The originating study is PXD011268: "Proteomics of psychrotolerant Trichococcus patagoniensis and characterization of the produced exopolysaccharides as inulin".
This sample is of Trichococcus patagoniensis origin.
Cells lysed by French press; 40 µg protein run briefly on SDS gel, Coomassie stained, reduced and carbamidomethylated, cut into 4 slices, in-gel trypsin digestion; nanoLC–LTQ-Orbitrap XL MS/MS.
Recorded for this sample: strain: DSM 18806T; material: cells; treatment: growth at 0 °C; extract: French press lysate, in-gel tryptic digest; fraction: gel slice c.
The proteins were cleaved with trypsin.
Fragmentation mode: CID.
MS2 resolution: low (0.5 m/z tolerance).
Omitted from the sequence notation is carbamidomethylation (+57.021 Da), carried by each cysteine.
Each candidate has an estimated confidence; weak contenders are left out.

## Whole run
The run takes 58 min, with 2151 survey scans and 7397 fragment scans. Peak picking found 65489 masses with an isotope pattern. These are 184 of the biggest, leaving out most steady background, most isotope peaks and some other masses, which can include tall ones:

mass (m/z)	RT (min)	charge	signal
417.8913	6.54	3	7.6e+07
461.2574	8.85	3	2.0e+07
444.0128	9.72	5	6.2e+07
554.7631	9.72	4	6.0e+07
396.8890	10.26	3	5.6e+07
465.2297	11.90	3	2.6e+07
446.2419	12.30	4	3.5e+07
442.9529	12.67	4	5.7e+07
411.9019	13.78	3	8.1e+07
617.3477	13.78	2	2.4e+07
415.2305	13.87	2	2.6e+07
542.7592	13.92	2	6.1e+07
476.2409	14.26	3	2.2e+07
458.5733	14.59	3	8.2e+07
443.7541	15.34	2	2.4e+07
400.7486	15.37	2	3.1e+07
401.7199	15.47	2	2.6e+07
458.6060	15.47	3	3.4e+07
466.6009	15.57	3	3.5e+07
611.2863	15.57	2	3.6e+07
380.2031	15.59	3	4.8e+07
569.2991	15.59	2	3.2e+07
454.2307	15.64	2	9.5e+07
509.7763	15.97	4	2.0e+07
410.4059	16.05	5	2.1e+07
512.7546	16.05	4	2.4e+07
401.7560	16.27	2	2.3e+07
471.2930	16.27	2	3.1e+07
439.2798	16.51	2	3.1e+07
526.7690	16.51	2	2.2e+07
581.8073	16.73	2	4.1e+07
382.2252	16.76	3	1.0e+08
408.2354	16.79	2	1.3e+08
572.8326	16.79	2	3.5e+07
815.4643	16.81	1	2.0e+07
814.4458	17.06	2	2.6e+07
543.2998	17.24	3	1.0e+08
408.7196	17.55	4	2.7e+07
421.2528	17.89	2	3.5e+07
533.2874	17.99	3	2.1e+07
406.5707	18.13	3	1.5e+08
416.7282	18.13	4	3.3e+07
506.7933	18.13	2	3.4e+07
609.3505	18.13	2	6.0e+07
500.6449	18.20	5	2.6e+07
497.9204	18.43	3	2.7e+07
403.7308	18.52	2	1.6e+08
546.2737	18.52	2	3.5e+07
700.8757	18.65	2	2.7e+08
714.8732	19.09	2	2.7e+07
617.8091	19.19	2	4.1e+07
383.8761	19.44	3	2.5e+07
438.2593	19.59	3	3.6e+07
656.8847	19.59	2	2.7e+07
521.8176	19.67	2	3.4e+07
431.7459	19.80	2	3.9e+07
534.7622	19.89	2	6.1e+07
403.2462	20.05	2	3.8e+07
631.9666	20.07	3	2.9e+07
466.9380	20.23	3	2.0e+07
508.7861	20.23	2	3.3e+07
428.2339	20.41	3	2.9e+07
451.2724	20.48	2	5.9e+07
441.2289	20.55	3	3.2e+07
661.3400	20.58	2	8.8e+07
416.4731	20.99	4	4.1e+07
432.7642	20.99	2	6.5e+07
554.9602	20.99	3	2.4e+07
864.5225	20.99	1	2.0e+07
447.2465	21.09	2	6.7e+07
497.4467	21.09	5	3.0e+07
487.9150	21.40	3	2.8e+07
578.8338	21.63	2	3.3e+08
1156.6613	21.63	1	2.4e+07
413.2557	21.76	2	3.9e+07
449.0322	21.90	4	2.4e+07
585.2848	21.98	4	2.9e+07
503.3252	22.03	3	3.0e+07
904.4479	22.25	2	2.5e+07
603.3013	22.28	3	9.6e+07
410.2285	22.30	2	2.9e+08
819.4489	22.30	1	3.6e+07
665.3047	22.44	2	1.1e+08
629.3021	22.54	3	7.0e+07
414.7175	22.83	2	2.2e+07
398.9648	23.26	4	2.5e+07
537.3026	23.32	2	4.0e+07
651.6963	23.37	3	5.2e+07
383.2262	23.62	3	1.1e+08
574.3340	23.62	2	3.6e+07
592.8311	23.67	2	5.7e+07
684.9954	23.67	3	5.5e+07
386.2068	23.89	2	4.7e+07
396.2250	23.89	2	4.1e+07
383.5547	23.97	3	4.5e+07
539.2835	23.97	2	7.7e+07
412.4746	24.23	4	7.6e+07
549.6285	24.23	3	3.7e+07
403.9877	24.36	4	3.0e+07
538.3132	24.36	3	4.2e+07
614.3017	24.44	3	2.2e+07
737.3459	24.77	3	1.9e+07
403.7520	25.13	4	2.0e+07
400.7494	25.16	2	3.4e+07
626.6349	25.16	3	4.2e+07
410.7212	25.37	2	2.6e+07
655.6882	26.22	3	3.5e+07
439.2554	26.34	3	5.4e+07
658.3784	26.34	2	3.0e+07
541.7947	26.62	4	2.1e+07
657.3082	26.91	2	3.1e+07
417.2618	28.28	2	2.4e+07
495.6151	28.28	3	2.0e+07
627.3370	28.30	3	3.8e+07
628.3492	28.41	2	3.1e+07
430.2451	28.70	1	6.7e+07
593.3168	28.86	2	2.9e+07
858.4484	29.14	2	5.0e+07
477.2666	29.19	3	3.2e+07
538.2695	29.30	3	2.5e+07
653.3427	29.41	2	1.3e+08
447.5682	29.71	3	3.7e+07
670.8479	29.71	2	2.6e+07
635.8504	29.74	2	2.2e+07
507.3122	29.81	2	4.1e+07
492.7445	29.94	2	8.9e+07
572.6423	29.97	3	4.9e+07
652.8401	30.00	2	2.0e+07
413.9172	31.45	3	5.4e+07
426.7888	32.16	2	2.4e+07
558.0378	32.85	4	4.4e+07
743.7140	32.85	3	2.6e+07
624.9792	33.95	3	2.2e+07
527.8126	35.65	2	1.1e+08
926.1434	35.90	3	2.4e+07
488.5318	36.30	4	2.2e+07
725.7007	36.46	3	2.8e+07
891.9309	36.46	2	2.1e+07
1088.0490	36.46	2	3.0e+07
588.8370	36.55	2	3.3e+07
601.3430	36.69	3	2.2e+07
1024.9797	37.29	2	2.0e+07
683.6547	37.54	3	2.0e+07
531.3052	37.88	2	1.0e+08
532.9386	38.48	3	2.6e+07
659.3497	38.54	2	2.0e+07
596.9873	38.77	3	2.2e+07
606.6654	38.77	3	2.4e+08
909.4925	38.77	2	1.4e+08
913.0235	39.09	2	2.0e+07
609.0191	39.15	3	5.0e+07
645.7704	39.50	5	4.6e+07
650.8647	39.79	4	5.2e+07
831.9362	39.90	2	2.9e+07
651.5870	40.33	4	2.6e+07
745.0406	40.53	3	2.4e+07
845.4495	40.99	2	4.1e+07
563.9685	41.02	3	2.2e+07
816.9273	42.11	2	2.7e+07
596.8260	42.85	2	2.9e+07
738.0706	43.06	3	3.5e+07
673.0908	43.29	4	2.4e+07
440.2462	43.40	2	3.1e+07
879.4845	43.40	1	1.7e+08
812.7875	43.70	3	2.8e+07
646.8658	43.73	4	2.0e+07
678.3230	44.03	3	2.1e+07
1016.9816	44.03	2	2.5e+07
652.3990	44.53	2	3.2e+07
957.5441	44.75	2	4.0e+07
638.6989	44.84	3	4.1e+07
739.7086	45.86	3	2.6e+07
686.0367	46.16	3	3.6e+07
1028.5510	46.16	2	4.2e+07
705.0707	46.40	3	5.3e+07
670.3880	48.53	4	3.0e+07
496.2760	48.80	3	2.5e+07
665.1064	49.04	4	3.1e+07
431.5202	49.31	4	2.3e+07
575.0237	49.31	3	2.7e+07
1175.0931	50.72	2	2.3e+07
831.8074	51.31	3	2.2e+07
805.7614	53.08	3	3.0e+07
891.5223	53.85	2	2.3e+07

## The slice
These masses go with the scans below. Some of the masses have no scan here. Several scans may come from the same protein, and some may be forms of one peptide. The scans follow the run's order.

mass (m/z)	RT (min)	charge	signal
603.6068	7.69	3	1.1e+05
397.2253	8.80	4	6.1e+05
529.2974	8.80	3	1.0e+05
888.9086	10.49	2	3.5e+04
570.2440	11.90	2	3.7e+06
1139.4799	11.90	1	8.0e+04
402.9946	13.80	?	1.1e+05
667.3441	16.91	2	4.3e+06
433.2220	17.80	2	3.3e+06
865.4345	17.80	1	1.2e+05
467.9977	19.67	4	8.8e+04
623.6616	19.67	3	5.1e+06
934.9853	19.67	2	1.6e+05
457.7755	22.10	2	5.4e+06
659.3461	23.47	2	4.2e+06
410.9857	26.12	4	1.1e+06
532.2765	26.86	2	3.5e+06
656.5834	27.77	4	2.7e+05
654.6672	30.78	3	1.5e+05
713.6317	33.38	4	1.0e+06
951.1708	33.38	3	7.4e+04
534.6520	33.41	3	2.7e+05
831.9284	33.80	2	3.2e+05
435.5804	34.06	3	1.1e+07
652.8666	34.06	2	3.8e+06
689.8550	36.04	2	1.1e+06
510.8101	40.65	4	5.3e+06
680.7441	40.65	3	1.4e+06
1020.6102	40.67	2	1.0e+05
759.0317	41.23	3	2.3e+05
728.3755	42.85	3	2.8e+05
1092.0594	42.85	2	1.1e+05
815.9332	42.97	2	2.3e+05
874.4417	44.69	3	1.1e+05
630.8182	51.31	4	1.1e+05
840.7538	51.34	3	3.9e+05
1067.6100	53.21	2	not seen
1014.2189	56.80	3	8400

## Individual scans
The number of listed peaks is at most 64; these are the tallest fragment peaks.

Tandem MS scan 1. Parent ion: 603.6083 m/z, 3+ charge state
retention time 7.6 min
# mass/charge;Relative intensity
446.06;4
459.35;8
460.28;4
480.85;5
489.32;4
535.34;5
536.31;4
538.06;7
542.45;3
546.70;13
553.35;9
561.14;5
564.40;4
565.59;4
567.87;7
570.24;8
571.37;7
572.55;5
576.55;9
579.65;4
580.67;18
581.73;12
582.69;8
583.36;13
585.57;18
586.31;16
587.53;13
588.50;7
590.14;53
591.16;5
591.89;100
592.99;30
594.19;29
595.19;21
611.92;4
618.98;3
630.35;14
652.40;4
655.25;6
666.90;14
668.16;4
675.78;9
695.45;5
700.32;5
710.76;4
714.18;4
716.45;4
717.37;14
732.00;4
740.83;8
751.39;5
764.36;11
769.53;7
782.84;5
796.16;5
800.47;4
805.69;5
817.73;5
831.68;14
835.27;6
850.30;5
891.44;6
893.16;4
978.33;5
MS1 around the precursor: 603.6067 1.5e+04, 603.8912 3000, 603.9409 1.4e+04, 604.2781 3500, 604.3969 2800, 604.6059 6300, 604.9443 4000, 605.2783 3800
Ranking:
- KAEMQDM[+15.9949]QNSGNGQVR - 0.70
- KAEM[+15.9949]QDMQNSGNGQVR - 0.30
The peaks do not settle the modification site.
Source protein: Large ribosomal subunit assembly factor BipA (bipA, A0A2T5IRC9)
Fragment ions for the leading candidate:
| m/z | ion |
|---|---|
| 459.35 | y4 |
| 546.70 | b9++ |
| 570.24 | b5-H2O |
| 590.14 | b10++ |
| 630.35 | y6 |
| 675.78 | b12++ or y12++ |
| 717.37 | y7 |
| 740.83 | y13++ |
| 831.68 | y8 |
| 850.30 | b7 |
| 978.33 | b8 |

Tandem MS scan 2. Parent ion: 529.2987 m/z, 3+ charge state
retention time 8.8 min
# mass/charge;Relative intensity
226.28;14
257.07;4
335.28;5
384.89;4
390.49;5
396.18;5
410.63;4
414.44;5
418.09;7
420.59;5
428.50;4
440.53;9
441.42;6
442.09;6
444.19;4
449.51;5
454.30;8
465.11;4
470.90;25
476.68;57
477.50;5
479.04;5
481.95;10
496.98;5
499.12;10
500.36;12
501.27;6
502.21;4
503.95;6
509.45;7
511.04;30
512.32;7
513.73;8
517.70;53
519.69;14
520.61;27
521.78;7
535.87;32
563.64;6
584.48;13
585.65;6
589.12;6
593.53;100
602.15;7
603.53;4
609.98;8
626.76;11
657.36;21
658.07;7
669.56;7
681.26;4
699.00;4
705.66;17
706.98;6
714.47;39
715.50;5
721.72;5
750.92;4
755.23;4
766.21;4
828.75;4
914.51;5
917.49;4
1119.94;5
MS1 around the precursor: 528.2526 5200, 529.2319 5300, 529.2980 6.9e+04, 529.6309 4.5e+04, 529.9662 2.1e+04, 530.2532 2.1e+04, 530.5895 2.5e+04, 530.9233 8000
Ranking:
- SANKDSTNVIKRPR - 0.99
Source protein: Large ribosomal subunit assembly factor BipA (bipA, A0A2T5IRC9)
Fragment ions:
| m/z | ion |
|---|---|
| 476.68 | y12+++ |
| 499.12 | b5-NH3 |
| 500.36 | y13+++ |
| 535.87 | y9++ |
| 584.48 | y10-H2O++ |
| 593.53 | y10++ |
| 657.36 | y11++ |
| 669.56 | y5 |
| 714.47 | y12++ |
| 917.49 | b9 |

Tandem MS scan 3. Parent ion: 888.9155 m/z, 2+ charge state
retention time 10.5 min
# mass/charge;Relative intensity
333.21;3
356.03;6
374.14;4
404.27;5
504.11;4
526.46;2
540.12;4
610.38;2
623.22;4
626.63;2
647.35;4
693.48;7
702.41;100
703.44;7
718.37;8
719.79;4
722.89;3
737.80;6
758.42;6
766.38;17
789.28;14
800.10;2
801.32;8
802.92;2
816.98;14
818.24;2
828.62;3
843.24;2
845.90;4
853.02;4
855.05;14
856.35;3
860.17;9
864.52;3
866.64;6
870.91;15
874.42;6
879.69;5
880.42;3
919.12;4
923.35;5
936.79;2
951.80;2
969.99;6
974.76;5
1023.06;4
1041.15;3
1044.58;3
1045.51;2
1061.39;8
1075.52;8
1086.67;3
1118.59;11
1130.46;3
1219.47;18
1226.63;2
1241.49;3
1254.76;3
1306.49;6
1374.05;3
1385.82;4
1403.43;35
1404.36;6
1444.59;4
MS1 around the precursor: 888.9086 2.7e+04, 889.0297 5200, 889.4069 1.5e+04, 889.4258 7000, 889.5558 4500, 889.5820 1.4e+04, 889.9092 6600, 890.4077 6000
Ranking: no peptide assigned

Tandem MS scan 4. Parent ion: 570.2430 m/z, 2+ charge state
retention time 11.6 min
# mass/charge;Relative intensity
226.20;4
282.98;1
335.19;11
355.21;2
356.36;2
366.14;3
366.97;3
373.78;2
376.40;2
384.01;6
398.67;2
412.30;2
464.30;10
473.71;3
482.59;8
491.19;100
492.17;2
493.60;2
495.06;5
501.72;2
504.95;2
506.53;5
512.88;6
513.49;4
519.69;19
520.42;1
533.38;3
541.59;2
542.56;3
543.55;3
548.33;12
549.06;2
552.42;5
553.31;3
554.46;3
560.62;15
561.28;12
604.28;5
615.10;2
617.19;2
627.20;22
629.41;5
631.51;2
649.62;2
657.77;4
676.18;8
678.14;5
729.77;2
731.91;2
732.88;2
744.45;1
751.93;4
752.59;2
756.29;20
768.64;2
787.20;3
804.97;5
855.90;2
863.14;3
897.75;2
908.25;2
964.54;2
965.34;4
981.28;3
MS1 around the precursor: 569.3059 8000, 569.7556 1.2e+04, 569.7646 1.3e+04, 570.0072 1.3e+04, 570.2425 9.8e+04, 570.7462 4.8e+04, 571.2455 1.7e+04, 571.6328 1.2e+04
Ranking:
- TGPQEYECR - 0.99
Source protein: Putative oxidoreductase (C8U37_105106, A0A2T5IN10)
Fragment ions:
| m/z | ion |
|---|---|
| 335.19 | y2 |
| 366.14 | b4-H2O |
| 384.01 | b4 |
| 464.30 | y3 |
| 491.19 | y7++ |
| 519.69 | y8++ |
| 561.28 | precursor-H2O++ |
| 627.20 | y4 |
| 676.18 | b6 |
| 756.29 | y5 |
| 787.20 | b7-H2O |
| 965.34 | b8 |
| 981.28 | y7 |

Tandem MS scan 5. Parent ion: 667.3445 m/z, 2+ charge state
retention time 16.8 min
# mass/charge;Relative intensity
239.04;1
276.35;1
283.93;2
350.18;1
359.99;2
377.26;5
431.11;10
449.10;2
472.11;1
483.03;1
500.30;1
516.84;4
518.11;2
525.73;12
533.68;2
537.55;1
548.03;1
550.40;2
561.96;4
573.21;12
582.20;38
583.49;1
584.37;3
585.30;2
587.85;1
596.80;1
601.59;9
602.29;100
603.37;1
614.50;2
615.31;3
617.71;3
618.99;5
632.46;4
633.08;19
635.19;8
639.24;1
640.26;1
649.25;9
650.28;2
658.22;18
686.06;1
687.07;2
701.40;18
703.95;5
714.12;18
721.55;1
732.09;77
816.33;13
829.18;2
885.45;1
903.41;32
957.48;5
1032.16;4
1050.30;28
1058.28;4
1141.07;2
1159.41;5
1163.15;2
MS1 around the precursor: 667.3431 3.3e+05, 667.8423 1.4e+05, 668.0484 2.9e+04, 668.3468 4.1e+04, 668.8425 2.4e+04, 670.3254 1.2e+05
Ranking:
- VAIM[+15.9949]SDVPQTTR - 0.99
Source protein: GTPase Era (era, A0A2T5IKB9)
Fragment ions:
| m/z | ion |
|---|---|
| 377.26 | y3 |
| 431.11 | b4 |
| 516.84 | y9-H2O++ |
| 518.11 | b5 |
| 525.73 | y9++ |
| 573.21 | y10-H2O++ |
| 582.20 | y10++ |
| 584.37 | y5-H2O |
| 602.29 | y5 |
| 603.37 | y5 13C |
| 615.31 | b6-H2O |
| 617.71 | y11++ |
| 633.08 | b6 |
| 658.22 | precursor-H2O++ |
| 701.40 | y6 |
| 714.12 | b7-H2O |
| 732.09 | b7 |
| 816.33 | y7 |
| 903.41 | y8 |
| 957.48 | b9 |
| 1050.30 | y9 |
| 1058.28 | b10 |
| 1159.41 | b11 |

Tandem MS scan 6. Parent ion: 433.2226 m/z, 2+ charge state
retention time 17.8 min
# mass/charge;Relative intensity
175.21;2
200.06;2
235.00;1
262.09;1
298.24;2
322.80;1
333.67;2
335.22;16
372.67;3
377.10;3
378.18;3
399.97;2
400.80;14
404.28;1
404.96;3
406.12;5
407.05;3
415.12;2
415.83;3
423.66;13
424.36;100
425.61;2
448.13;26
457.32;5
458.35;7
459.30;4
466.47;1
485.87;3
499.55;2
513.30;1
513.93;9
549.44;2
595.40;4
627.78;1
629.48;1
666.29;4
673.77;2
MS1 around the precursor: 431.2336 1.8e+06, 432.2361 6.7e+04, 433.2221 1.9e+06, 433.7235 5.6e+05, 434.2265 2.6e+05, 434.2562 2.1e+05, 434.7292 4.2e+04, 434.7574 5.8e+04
Ranking:
- QAAFICR - 0.99
Source protein: Putative oxidoreductase (C8U37_105106, A0A2T5IN10)
Fragment ions:
| m/z | ion |
|---|---|
| 333.67 | y5++ |
| 335.22 | y2 |
| 424.36 | precursor-H2O++ |
| 448.13 | y3 |
| 595.40 | y4 |
| 666.29 | y5 |

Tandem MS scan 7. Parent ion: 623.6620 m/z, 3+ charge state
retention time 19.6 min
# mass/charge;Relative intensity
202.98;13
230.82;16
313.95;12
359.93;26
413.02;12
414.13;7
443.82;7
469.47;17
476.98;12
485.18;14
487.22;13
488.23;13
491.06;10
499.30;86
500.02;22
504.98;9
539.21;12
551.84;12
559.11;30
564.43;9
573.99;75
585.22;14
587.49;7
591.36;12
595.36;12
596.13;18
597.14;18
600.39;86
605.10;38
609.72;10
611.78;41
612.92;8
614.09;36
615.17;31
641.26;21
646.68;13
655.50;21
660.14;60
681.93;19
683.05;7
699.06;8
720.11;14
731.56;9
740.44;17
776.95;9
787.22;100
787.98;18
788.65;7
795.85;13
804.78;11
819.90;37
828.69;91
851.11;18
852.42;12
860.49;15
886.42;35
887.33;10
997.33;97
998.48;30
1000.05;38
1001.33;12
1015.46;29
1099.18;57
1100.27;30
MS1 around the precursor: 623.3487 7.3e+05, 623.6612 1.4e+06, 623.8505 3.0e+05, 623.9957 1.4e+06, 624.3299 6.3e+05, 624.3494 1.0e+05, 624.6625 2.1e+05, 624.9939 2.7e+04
Ranking:
- IVTCHIGNGGSITAVQGGK - 0.99
Source protein: Acetate kinase (ackA, A0A2T5IR71)
Fragment ions:
| m/z | ion |
|---|---|
| 313.95 | b3 |
| 476.98 | b9++ |
| 504.98 | b10++ |
| 559.11 | y6 |
| 596.13 | b12-H2O++ |
| 605.10 | b12++ |
| 646.68 | b13-H2O++ |
| 660.14 | y7 |
| 795.85 | b16-H2O++ |
| 804.78 | b16++ |
| 828.69 | y17++ |
| 860.49 | y9 |

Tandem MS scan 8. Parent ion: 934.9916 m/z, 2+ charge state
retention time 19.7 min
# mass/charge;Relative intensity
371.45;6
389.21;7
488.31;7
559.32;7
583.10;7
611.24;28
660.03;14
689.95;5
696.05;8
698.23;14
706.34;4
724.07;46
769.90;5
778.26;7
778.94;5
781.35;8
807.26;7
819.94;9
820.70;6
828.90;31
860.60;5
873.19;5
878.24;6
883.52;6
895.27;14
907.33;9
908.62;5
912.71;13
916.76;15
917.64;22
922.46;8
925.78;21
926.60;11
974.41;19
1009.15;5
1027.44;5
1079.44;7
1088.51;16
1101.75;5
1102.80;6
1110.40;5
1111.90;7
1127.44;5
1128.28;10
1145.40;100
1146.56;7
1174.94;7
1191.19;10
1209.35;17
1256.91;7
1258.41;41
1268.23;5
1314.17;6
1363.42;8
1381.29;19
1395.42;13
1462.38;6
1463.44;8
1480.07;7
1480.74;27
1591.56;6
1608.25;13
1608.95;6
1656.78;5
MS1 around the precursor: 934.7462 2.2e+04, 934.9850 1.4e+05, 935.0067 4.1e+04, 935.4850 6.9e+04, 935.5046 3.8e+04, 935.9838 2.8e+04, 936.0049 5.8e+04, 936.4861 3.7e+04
The same neutral mass as scan 7, in a different charge state and at about the same time. Shared peaks include that scan's y6, y7 and y17++.
Ranking:
- IVTCHIGNGGSITAVQGGK - 0.99
Source protein: Acetate kinase (ackA, A0A2T5IR71)
Fragment ions:
| m/z | ion |
|---|---|
| 389.21 | y4 |
| 559.32 | y6 |
| 583.10 | a5 |
| 611.24 | b5 |
| 660.03 | y7 |
| 696.05 | a6 |
| 698.23 | y15++ |
| 706.34 | b6-H2O |
| 724.07 | b6 |
| 778.26 | y16++ |
| 781.35 | b7 |
| 819.94 | y17-H2O++ |
| 828.90 | y17++ |
| 895.27 | b8 |
| 925.78 | precursor-H2O++ |
| 974.41 | y11 |
| 1009.15 | b10 |
| 1079.44 | b11-NH3 |
| 1088.51 | y12 |
| 1127.44 | y13-H2O |
| 1128.28 | y13-NH3 |
| 1145.40 | y13 |
| 1146.56 | y13 13C |
| 1209.35 | b12 |
| 1258.41 | y14 |
| 1363.42 | b14-H2O |
| 1381.29 | b14 |
| 1395.42 | y15 |
| 1463.44 | b15-NH3 |
| 1480.74 | b15 |
| 1591.56 | b16-NH3 |
| 1656.78 | y17 |

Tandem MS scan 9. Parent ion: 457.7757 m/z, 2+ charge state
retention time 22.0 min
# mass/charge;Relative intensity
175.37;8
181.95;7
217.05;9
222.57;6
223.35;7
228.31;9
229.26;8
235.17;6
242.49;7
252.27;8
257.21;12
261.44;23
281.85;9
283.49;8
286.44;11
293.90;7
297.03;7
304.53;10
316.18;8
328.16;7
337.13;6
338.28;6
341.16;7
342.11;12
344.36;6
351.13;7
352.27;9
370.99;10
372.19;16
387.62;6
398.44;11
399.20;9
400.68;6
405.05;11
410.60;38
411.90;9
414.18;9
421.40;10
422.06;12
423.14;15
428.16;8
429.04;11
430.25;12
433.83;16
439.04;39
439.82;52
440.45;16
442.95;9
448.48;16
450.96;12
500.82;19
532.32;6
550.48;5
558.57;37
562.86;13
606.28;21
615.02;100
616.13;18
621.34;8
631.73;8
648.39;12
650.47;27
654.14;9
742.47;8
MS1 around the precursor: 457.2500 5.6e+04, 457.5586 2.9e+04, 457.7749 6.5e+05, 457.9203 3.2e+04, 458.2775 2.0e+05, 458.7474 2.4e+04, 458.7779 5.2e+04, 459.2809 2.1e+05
Ranking: no confident match

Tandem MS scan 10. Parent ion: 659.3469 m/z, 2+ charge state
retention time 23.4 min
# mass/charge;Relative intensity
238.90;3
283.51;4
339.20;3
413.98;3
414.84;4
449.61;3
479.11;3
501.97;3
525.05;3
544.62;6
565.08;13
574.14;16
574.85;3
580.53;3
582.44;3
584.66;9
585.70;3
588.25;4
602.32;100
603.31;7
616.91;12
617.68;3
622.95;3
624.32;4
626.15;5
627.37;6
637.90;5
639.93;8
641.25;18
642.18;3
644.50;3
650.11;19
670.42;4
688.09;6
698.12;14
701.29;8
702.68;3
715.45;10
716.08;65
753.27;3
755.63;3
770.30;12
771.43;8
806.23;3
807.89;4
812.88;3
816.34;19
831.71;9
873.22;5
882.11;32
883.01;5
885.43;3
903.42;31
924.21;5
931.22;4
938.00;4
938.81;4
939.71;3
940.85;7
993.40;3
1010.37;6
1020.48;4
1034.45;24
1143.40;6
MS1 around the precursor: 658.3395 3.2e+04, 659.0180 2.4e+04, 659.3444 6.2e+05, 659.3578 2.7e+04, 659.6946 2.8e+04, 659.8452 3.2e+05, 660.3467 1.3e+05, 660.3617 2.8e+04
Compared with scan 5, the neutral mass is about 16.00 Da lighter. Shared peaks include that scan's y5, y6, y7 and y8. Shifted by that mass, divided by the ion's charge: scan 5's b11 to 1143.40, y9 to 1034.45, y10++ to 574.14.
Ranking:
- VAIMSDVPQTTR - 0.99
Source protein: GTPase Era (era, A0A2T5IKB9)
Fragment ions:
| m/z | ion |
|---|---|
| 574.14 | y10++ |
| 602.32 | y5 |
| 603.31 | y5 13C |
| 650.11 | precursor-H2O++ |
| 701.29 | y6 |
| 816.34 | y7 |
| 885.43 | y8-H2O |
| 903.42 | y8 |
| 1034.45 | y9 |
| 1143.40 | b11 |

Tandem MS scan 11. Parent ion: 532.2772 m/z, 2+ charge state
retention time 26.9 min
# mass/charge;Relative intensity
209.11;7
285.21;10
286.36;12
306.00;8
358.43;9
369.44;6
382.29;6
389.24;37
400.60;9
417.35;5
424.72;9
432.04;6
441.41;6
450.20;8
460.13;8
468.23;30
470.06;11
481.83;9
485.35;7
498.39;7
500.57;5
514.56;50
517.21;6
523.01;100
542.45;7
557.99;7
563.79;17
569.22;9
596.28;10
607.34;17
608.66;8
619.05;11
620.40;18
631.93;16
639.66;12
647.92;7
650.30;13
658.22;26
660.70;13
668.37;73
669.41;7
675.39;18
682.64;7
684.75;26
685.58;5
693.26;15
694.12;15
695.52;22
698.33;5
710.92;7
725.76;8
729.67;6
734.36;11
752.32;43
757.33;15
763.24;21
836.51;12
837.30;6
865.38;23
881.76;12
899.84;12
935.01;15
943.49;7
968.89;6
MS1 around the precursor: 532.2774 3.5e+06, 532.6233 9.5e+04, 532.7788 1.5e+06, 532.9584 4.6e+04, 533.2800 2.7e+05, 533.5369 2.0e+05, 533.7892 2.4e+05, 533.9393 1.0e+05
Ranking:
- GAGDNFILEK - 0.80
Source protein: GTPase Era (era, A0A2T5IKB9), if the peptide is right
Fragment ions:
| m/z | ion |
|---|---|
| 382.29 | y6++ |
| 389.24 | y3 |
| 468.23 | y8++ |
| 485.35 | y4-NH3 |
| 523.01 | precursor-H2O++ |
| 658.22 | b7-NH3 |
| 675.39 | b7 |
| 763.24 | y6 |

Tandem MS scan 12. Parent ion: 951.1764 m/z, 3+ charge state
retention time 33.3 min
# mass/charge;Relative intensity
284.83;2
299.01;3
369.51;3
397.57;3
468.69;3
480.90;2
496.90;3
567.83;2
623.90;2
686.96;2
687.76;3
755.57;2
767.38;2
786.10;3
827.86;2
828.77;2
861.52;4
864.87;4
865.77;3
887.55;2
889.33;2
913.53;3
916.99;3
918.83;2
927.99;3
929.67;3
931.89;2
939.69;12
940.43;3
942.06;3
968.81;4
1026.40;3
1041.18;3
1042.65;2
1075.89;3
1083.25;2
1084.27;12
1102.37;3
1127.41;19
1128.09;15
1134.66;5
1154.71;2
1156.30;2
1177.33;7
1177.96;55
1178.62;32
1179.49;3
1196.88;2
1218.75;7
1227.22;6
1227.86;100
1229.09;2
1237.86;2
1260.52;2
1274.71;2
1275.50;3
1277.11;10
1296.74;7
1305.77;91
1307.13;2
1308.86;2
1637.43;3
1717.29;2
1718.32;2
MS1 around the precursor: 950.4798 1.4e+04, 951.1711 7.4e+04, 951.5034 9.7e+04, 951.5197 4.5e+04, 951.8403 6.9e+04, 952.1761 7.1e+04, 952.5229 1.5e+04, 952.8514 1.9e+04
Ranking:
- IQGVVTSDDSQIVFIDTPGIHKPQTR - 0.90
Source protein: GTPase Era (era, A0A2T5IKB9)
Fragment ions:
| m/z | ion |
|---|---|
| 299.01 | b3 |
| 468.69 | y8++ |
| 567.83 | y10++ |
| 755.57 | y13++ |
| 1026.40 | y18++ |
| 1084.27 | y19++ |
| 1127.41 | y20++ |
| 1134.66 | y10 |
| 1177.96 | y21++ |
| 1227.86 | y22++ |
| 1277.11 | y23++ |
| 1305.77 | y24++ |

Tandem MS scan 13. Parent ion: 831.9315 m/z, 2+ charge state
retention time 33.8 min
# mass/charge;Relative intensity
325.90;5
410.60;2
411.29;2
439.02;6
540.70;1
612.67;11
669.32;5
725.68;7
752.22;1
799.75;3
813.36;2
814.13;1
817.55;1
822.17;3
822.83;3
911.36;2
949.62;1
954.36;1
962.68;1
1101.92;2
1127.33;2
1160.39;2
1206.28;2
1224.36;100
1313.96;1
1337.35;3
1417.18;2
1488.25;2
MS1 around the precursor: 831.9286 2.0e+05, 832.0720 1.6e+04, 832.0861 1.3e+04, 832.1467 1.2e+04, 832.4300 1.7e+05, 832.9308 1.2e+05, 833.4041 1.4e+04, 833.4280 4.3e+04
Ranking:
- VLLIPTDEEM[+15.9949]M[+15.9949]IAR - 0.90
Source protein: Acetate kinase (ackA, A0A2T5IR71)
Fragment ions:
| m/z | ion |
|---|---|
| 325.90 | b3 |
| 439.02 | b4 |
| 612.67 | y10++ |
| 669.32 | y11++ |
| 725.68 | y12++ |
| 752.22 | b7 |
| 822.83 | precursor-H2O++ |
| 911.36 | y7 |
| 1206.28 | y10-H2O |
| 1224.36 | y10 |
| 1337.35 | y11 |

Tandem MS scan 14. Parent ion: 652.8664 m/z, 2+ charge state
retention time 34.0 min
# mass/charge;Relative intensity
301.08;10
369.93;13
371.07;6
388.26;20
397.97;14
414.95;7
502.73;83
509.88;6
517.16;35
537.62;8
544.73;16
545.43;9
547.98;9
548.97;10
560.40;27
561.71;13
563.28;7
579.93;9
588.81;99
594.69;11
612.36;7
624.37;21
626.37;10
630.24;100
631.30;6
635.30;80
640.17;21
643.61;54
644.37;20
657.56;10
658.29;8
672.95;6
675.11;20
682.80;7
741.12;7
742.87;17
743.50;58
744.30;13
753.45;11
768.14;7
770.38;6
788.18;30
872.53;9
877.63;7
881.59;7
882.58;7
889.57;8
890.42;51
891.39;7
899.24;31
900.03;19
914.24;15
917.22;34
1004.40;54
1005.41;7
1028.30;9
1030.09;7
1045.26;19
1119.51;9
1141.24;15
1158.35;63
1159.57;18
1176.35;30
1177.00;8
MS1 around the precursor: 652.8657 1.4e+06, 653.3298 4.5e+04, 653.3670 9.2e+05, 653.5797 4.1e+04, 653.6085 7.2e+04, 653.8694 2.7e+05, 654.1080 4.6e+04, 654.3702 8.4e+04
Ranking:
- GAGDNFILEKLK - 0.99
Source protein: GTPase Era (era, A0A2T5IKB9)
Fragment ions:
| m/z | ion |
|---|---|
| 397.97 | b5-NH3 |
| 414.95 | b5 |
| 502.73 | y8++ |
| 517.16 | y4 |
| 560.40 | y9++ |
| 588.81 | y10++ |
| 612.36 | y5-H2O |
| 624.37 | y11++ |
| 630.24 | y5 |
| 631.30 | y5 13C |
| 643.61 | precursor-H2O++ |
| 675.11 | b7 |
| 743.50 | y6 |
| 744.30 | y6 13C |
| 788.18 | b8 |
| 890.42 | y7 |
| 891.39 | y7 13C |
| 899.24 | b9-H2O |
| 917.22 | b9 |
| 1004.40 | y8 |
| 1005.41 | y8 13C |
| 1028.30 | b10-NH3 |
| 1045.26 | b10 |
| 1119.51 | y9 |
| 1158.35 | b11 |
| 1176.35 | y10 |

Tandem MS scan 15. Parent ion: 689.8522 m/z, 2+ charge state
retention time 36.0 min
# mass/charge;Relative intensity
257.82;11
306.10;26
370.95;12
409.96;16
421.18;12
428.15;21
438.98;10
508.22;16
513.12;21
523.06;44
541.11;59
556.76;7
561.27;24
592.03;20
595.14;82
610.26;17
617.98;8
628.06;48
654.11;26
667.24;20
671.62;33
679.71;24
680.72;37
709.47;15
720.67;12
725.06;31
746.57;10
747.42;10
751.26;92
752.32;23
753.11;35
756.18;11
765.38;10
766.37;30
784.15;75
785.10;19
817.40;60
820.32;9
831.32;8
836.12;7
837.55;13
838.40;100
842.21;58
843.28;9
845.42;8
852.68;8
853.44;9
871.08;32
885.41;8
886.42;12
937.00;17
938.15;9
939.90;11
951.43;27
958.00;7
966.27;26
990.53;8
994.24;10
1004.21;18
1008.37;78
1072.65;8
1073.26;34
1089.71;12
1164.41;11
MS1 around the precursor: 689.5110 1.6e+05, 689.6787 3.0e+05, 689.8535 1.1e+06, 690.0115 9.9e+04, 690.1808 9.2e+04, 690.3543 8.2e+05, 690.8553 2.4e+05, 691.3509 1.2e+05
Ranking:
- SGLLGLSGVSSDMR - 0.99
Source protein: Acetate kinase (ackA, A0A2T5IR71)
Fragment ions:
| m/z | ion |
|---|---|
| 257.82 | b3 |
| 306.10 | y2 |
| 370.95 | b4 |
| 421.18 | y3 |
| 428.15 | b5 |
| 508.22 | y4 |
| 513.12 | a6 |
| 541.11 | b6 |
| 561.27 | y11++ |
| 595.14 | y5 |
| 610.26 | b7-H2O |
| 617.98 | y12++ |
| 628.06 | b7 |
| 667.24 | b8-H2O |
| 680.72 | precursor-H2O++ |
| 751.26 | y7 |
| 752.32 | y7 13C |
| 766.37 | b9-H2O |
| 784.15 | b9 |
| 785.10 | b9 13C |
| 820.32 | y8-H2O |
| 838.40 | y8 |
| 853.44 | b10-H2O |
| 951.43 | y9 |
| 990.53 | y10-H2O |
| 1008.37 | y10 |
| 1073.26 | b12 |

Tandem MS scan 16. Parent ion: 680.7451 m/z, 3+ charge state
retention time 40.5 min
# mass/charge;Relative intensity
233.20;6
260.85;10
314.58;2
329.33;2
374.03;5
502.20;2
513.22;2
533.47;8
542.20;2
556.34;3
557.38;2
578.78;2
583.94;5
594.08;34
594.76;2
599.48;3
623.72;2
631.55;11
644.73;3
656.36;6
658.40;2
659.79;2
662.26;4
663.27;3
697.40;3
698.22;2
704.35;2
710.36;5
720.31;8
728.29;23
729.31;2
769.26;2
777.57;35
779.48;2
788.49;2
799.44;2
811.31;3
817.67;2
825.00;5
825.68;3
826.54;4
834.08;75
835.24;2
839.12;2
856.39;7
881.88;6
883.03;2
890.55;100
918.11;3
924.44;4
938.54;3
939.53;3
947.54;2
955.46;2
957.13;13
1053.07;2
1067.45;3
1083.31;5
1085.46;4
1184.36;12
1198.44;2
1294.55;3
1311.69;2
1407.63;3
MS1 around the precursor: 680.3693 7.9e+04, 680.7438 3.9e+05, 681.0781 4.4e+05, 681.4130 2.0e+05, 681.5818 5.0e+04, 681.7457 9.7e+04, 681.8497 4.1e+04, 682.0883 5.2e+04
Ranking:
- FLIINKIDQVKPEELLK - 0.99
Source protein: GTPase Era (era, A0A2T5IKB9)
Fragment ions:
| m/z | ion |
|---|---|
| 260.85 | b2 |
| 374.03 | b3 |
| 533.47 | y9-H2O++ or y9-NH3++ |
| 542.20 | y9++ |
| 594.08 | y15+++ |
| 631.55 | y16+++ |
| 656.36 | y11++ |
| 710.36 | y6-H2O |
| 720.31 | y12++ |
| 728.29 | y6 |
| 777.57 | y13++ |
| 834.08 | y14++ |
| 856.39 | y7 |
| 890.55 | y15++ |
| 955.46 | y8 |
| 957.13 | b8 |
| 1067.45 | b9-H2O |
| 1083.31 | y9 |
| 1085.46 | b9 |
| 1184.36 | b10 |
| 1198.44 | y10 |

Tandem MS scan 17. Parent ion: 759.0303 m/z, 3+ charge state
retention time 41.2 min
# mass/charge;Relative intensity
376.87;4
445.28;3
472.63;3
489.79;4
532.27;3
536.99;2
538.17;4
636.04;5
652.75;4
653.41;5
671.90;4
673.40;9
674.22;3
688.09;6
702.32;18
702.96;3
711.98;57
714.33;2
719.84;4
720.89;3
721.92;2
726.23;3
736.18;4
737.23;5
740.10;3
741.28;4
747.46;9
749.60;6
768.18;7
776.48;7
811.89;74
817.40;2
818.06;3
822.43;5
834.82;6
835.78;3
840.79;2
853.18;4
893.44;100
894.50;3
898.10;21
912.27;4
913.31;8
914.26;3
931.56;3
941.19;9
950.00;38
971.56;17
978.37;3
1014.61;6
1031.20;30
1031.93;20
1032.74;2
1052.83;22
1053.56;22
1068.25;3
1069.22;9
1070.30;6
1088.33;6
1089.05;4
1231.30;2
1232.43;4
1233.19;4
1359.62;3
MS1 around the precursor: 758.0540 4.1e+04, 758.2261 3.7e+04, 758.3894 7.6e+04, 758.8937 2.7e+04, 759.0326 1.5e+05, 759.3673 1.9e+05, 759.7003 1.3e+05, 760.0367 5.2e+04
Ranking:
- VNYLYSIPM[+15.9949]DYYEKYAAR - 0.99
Source protein: Acetate kinase (ackA, A0A2T5IR71)
Fragment ions:
| m/z | ion |
|---|---|
| 653.41 | b5 |
| 711.98 | y11++ |
| 811.89 | y13++ |
| 893.44 | y14++ |
| 941.19 | y15-H2O++ |
| 950.00 | y15++ |
| 1031.20 | y16++ |

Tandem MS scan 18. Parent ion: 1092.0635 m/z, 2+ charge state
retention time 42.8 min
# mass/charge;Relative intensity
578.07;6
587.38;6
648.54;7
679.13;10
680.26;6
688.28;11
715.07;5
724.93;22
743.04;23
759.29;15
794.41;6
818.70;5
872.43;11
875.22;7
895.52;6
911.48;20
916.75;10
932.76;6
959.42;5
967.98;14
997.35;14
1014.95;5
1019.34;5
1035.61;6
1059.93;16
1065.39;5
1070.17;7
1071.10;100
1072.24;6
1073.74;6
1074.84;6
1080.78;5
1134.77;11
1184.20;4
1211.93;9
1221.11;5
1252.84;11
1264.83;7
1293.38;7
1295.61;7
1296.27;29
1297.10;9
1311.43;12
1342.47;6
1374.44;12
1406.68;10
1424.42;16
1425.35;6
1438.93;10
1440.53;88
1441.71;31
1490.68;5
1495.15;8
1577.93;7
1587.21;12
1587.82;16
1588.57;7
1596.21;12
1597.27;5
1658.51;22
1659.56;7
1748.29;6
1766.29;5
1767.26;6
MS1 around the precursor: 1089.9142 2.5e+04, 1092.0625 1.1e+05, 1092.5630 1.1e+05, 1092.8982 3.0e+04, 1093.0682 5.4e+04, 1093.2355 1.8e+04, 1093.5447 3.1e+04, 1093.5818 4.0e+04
Ranking:
- FTLYAM[+15.9949]PDQEVLATGIIER - 0.99
Source protein: Acetate kinase (ackA, A0A2T5IR71)
Fragment ions:
| m/z | ion |
|---|---|
| 578.07 | b5-H2O |
| 587.38 | y5 |
| 688.28 | y6 |
| 715.07 | a6 |
| 743.04 | b6 |
| 759.29 | y7 |
| 794.41 | y14++ |
| 872.43 | y8 |
| 911.48 | y16++ |
| 967.98 | y17++ |
| 1065.39 | b9-H2O |
| 1293.38 | b11-H2O |
| 1311.43 | b11 |
| 1406.68 | b12-H2O |
| 1424.42 | b12 |
| 1425.35 | b12 13C |
| 1440.53 | y13 |
| 1441.71 | y13 13C |
| 1587.82 | y14 |
| 1658.51 | y15 |
| 1659.56 | y15 13C |

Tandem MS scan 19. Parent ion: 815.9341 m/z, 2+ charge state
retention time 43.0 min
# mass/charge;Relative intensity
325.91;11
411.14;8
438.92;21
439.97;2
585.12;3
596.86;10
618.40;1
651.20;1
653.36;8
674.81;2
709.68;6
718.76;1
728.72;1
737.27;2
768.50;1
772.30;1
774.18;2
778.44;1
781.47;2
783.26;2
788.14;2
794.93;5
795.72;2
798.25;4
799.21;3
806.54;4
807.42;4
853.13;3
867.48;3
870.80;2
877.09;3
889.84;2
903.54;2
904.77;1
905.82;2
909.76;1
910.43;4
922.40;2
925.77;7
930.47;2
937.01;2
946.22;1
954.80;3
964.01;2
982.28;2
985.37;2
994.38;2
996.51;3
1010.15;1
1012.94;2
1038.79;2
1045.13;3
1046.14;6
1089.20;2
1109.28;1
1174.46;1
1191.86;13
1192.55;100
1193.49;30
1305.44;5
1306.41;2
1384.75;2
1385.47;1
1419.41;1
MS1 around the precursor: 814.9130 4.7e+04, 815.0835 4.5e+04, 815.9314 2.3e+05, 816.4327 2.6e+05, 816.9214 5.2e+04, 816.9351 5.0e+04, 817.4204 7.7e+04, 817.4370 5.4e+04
Relative to scan 13, this peptide measures about 31.99 Da lighter. Shared peaks include that scan's b3 and b4. Moved by the same mass, divided by the ion's charge: scan 13's y10 to 1192.55, y10++ to 596.86, y11 to 1305.44, y11++ to 653.36, y12++ to 709.68.
Ranking:
- VLLIPTDEEMMIAR - 0.99
Source protein: Acetate kinase (ackA, A0A2T5IR71)
Fragment ions:
| m/z | ion |
|---|---|
| 325.91 | b3 |
| 411.14 | a4 |
| 438.92 | b4 |
| 439.97 | b4 13C |
| 596.86 | y10++ |
| 653.36 | y11++ |
| 709.68 | y12++ |
| 1192.55 | y10 |
| 1193.49 | y10 13C |
| 1305.44 | y11 |
| 1306.41 | y11 13C |

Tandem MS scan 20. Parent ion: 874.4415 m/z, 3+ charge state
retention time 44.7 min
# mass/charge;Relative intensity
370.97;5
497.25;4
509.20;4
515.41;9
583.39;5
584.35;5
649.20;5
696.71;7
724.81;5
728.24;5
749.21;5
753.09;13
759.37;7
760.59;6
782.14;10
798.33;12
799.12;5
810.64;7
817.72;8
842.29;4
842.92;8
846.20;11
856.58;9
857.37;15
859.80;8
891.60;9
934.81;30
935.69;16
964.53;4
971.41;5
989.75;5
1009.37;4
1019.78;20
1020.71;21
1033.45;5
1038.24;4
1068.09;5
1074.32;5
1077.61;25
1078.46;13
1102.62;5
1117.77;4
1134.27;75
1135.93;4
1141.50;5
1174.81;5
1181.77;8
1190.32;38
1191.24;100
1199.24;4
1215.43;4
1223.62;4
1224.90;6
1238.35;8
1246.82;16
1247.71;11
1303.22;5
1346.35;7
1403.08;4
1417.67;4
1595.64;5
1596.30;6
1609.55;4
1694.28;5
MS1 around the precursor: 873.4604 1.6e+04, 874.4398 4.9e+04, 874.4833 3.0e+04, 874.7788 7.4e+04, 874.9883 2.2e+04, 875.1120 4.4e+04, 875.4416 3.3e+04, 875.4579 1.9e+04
Ranking:
- KIIIDGISWFGCEIDDEKNNVR - 0.99
Source protein: Acetate kinase (ackA, A0A2T5IR71)
Fragment ions:
| m/z | ion |
|---|---|
| 583.39 | b5 |
| 724.81 | y12++ |
| 759.37 | y6 |
| 798.33 | y13++ |
| 856.58 | y7-H2O |
| 857.37 | y7-NH3 |
| 891.60 | y14++ |
| 934.81 | y15++ |
| 971.41 | y8-H2O |
| 1019.78 | y17++ |
| 1077.61 | y18++ |
| 1102.62 | y9 |
| 1117.77 | b19++ |
| 1134.27 | y19++ |
| 1174.81 | b20++ |
| 1190.32 | y20++ |
| 1246.82 | y21++ |
| 1595.64 | y13 |

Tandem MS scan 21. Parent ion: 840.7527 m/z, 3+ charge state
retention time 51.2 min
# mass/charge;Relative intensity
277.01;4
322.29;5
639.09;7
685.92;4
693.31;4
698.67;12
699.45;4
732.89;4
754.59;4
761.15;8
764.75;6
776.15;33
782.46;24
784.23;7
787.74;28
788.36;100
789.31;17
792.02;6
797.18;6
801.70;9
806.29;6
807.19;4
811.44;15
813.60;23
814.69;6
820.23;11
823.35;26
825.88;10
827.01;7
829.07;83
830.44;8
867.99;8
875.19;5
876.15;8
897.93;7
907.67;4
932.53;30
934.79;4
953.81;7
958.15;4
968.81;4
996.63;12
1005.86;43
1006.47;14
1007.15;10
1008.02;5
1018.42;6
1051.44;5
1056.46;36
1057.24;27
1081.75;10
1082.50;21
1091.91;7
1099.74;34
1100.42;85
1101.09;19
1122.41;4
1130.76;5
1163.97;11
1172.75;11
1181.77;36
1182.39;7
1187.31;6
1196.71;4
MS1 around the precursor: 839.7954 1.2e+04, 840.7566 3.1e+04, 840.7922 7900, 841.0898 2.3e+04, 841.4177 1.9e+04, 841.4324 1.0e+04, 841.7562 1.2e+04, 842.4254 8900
Ranking:
- SAYSTFNEVDLVLFM[+15.9949]VNAAEKR - 0.95
Source protein: GTPase Era (era, A0A2T5IKB9)
Fragment ions:
| m/z | ion |
|---|---|
| 322.29 | b3 |
| 788.36 | y20+++ |
| 811.44 | y14++ |
| 932.53 | y16++ |
| 1005.86 | y17++ |
| 1056.46 | y18++ |
| 1081.75 | y9 |
| 1099.74 | y19++ |
| 1172.75 | y20-H2O++ |
| 1181.77 | y20++ |

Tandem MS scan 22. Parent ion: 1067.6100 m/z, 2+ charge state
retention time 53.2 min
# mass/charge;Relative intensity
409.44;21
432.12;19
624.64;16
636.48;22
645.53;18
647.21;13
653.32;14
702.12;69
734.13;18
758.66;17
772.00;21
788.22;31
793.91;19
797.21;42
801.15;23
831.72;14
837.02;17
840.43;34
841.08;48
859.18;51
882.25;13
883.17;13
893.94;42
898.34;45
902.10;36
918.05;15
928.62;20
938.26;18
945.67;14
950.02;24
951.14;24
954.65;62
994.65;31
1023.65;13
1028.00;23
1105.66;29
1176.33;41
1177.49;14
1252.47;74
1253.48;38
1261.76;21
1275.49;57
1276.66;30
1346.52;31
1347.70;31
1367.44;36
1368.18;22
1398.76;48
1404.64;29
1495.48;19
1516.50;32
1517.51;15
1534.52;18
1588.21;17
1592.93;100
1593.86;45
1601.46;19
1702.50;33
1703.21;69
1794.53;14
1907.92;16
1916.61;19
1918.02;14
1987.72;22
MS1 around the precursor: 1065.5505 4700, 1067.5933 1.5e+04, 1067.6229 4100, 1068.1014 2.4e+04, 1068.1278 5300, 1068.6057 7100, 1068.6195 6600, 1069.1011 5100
Ranking:
- LIIDSPKDFFVAGLADTLAK - 0.90
Source protein: Putative oxidoreductase (C8U37_105106, A0A2T5IN10)
Fragment ions:
| m/z | ion |
|---|---|
| 432.12 | y4 |
| 702.12 | b13++ |
| 758.66 | b14++ |
| 788.22 | y8 |
| 797.21 | y15++ |
| 840.43 | y16++ |
| 859.18 | y9 |
| 882.25 | b8 |
| 898.34 | y17++ |
| 954.65 | y18++ |
| 994.65 | b19++ |
| 1105.66 | y11 |
| 1176.33 | b10 |
| 1177.49 | b10 13C |
| 1252.47 | y12 |
| 1253.48 | y12 13C |
| 1275.49 | b11 |
| 1276.66 | b11 13C |
| 1346.52 | b12 |
| 1347.70 | b12 13C |
| 1367.44 | y13 |
| 1495.48 | y14 |
| 1516.50 | b14 |
| 1517.51 | b14 13C |
| 1592.93 | y15 |
| 1593.86 | y15 13C |
| 1702.50 | b16 |
| 1794.53 | y17 |
| 1907.92 | y18 |
| 1916.61 | b18 |
| 1987.72 | b19 |

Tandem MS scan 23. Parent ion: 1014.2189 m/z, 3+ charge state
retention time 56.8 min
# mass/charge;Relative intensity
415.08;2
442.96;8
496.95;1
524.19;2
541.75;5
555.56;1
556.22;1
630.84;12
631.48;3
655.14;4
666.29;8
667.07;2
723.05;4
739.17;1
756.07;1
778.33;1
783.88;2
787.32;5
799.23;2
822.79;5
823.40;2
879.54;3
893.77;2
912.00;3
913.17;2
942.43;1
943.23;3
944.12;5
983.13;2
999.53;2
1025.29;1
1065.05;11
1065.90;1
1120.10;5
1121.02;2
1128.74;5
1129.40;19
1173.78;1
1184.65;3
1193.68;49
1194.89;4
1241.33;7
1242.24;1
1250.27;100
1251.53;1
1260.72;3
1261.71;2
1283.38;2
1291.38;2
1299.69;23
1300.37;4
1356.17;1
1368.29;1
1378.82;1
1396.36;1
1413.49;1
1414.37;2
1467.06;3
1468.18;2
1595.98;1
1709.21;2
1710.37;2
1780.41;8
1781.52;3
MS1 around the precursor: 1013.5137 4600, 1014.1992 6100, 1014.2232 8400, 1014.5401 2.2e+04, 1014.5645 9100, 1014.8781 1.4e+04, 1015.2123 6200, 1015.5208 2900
Ranking:
- VDDLVLEQIEELAELAPLHNPANATGIR - 0.90
Source protein: Acetate kinase (ackA, A0A2T5IR71)
Fragment ions:
| m/z | ion |
|---|---|
| 415.08 | a4 |
| 442.96 | b4 |
| 630.84 | y12++ |
| 655.14 | b6 |
| 666.29 | y13++ |
| 723.05 | y14++ |
| 787.32 | y15++ |
| 822.79 | y16++ |
| 879.54 | y17++ |
| 944.12 | y18++ |
| 999.53 | y19-H2O++ |
| 1065.05 | y20++ |
| 1120.10 | y21-H2O++ |
| 1129.40 | y21++ |
| 1184.65 | y22-H2O++ |
| 1193.68 | y22++ |
| 1250.27 | y23++ |
| 1260.72 | y12 |
| 1261.71 | y12 13C |
| 1299.69 | y24++ |

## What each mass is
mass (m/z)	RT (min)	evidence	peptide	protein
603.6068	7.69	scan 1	KAEMQDM[+15.9949]QNSGNGQVR (site uncertain)	bipA
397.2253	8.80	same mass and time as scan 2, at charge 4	SANKDSTNVIKRPR	bipA
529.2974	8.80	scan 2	SANKDSTNVIKRPR	bipA
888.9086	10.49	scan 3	not assigned	-
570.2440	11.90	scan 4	TGPQEYECR	Putative oxidoreductase (A0A2T5IN10)
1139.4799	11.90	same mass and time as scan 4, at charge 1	TGPQEYECR	Putative oxidoreductase (A0A2T5IN10)
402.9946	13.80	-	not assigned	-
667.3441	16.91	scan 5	VAIM[+15.9949]SDVPQTTR	era
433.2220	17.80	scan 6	QAAFICR	Putative oxidoreductase (A0A2T5IN10)
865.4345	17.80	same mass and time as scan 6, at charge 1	QAAFICR	Putative oxidoreductase (A0A2T5IN10)
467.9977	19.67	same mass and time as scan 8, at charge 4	IVTCHIGNGGSITAVQGGK	ackA
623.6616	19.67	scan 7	IVTCHIGNGGSITAVQGGK	ackA
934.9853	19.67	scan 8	IVTCHIGNGGSITAVQGGK	ackA
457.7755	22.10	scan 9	not assigned	-
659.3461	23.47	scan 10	VAIMSDVPQTTR	era
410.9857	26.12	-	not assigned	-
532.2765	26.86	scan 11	GAGDNFILEK (uncertain)	era, if the peptide is right
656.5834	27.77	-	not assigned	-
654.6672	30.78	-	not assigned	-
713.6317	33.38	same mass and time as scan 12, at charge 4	IQGVVTSDDSQIVFIDTPGIHKPQTR	era
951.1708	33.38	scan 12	IQGVVTSDDSQIVFIDTPGIHKPQTR	era
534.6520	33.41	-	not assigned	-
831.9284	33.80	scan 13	VLLIPTDEEM[+15.9949]M[+15.9949]IAR	ackA
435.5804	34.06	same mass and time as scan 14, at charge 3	GAGDNFILEKLK	era
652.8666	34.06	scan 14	GAGDNFILEKLK	era
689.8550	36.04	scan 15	SGLLGLSGVSSDMR	ackA
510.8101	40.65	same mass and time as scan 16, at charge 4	FLIINKIDQVKPEELLK	era
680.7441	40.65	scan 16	FLIINKIDQVKPEELLK	era
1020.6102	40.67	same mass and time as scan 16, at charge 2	FLIINKIDQVKPEELLK	era
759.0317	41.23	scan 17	VNYLYSIPM[+15.9949]DYYEKYAAR	ackA
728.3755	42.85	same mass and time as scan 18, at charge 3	FTLYAM[+15.9949]PDQEVLATGIIER	ackA
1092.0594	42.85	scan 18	FTLYAM[+15.9949]PDQEVLATGIIER	ackA
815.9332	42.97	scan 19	VLLIPTDEEMMIAR	ackA
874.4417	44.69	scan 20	KIIIDGISWFGCEIDDEKNNVR	ackA
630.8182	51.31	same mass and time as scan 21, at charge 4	SAYSTFNEVDLVLFM[+15.9949]VNAAEKR	era
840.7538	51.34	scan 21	SAYSTFNEVDLVLFM[+15.9949]VNAAEKR	era
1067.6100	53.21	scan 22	LIIDSPKDFFVAGLADTLAK	Putative oxidoreductase (A0A2T5IN10)
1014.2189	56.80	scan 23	VDDLVLEQIEELAELAPLHNPANATGIR	ackA

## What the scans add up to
- Scans 1 and 2: 2 peptides of Large ribosomal subunit assembly factor BipA (bipA, A0A2T5IRC9). These scans cover residues 427-442 and 552-565 of its 612 residues.
- Scans 4, 6 and 22: 3 peptides of Putative oxidoreductase (C8U37_105106, A0A2T5IN10). These scans cover residues 9-17, 160-179 and 203-209 of its 370 residues.
- Scans 5, 10, 12, 14, 16 and 21: 5 peptides of GTPase Era (era, A0A2T5IKB9). These scans cover residues 34-45, 48-73, 81-114 and 121-137 of its 303 residues. Scan 11 may belong here too.
- Scans 7, 8, 13, 15, 17, 18, 19, 20 and 23: 7 peptides of Acetate kinase (ackA, A0A2T5IR71). These scans cover residues 16-34, 104-131, 157-174, 203-221, 272-285, 341-362 and 377-390 of its 396 residues.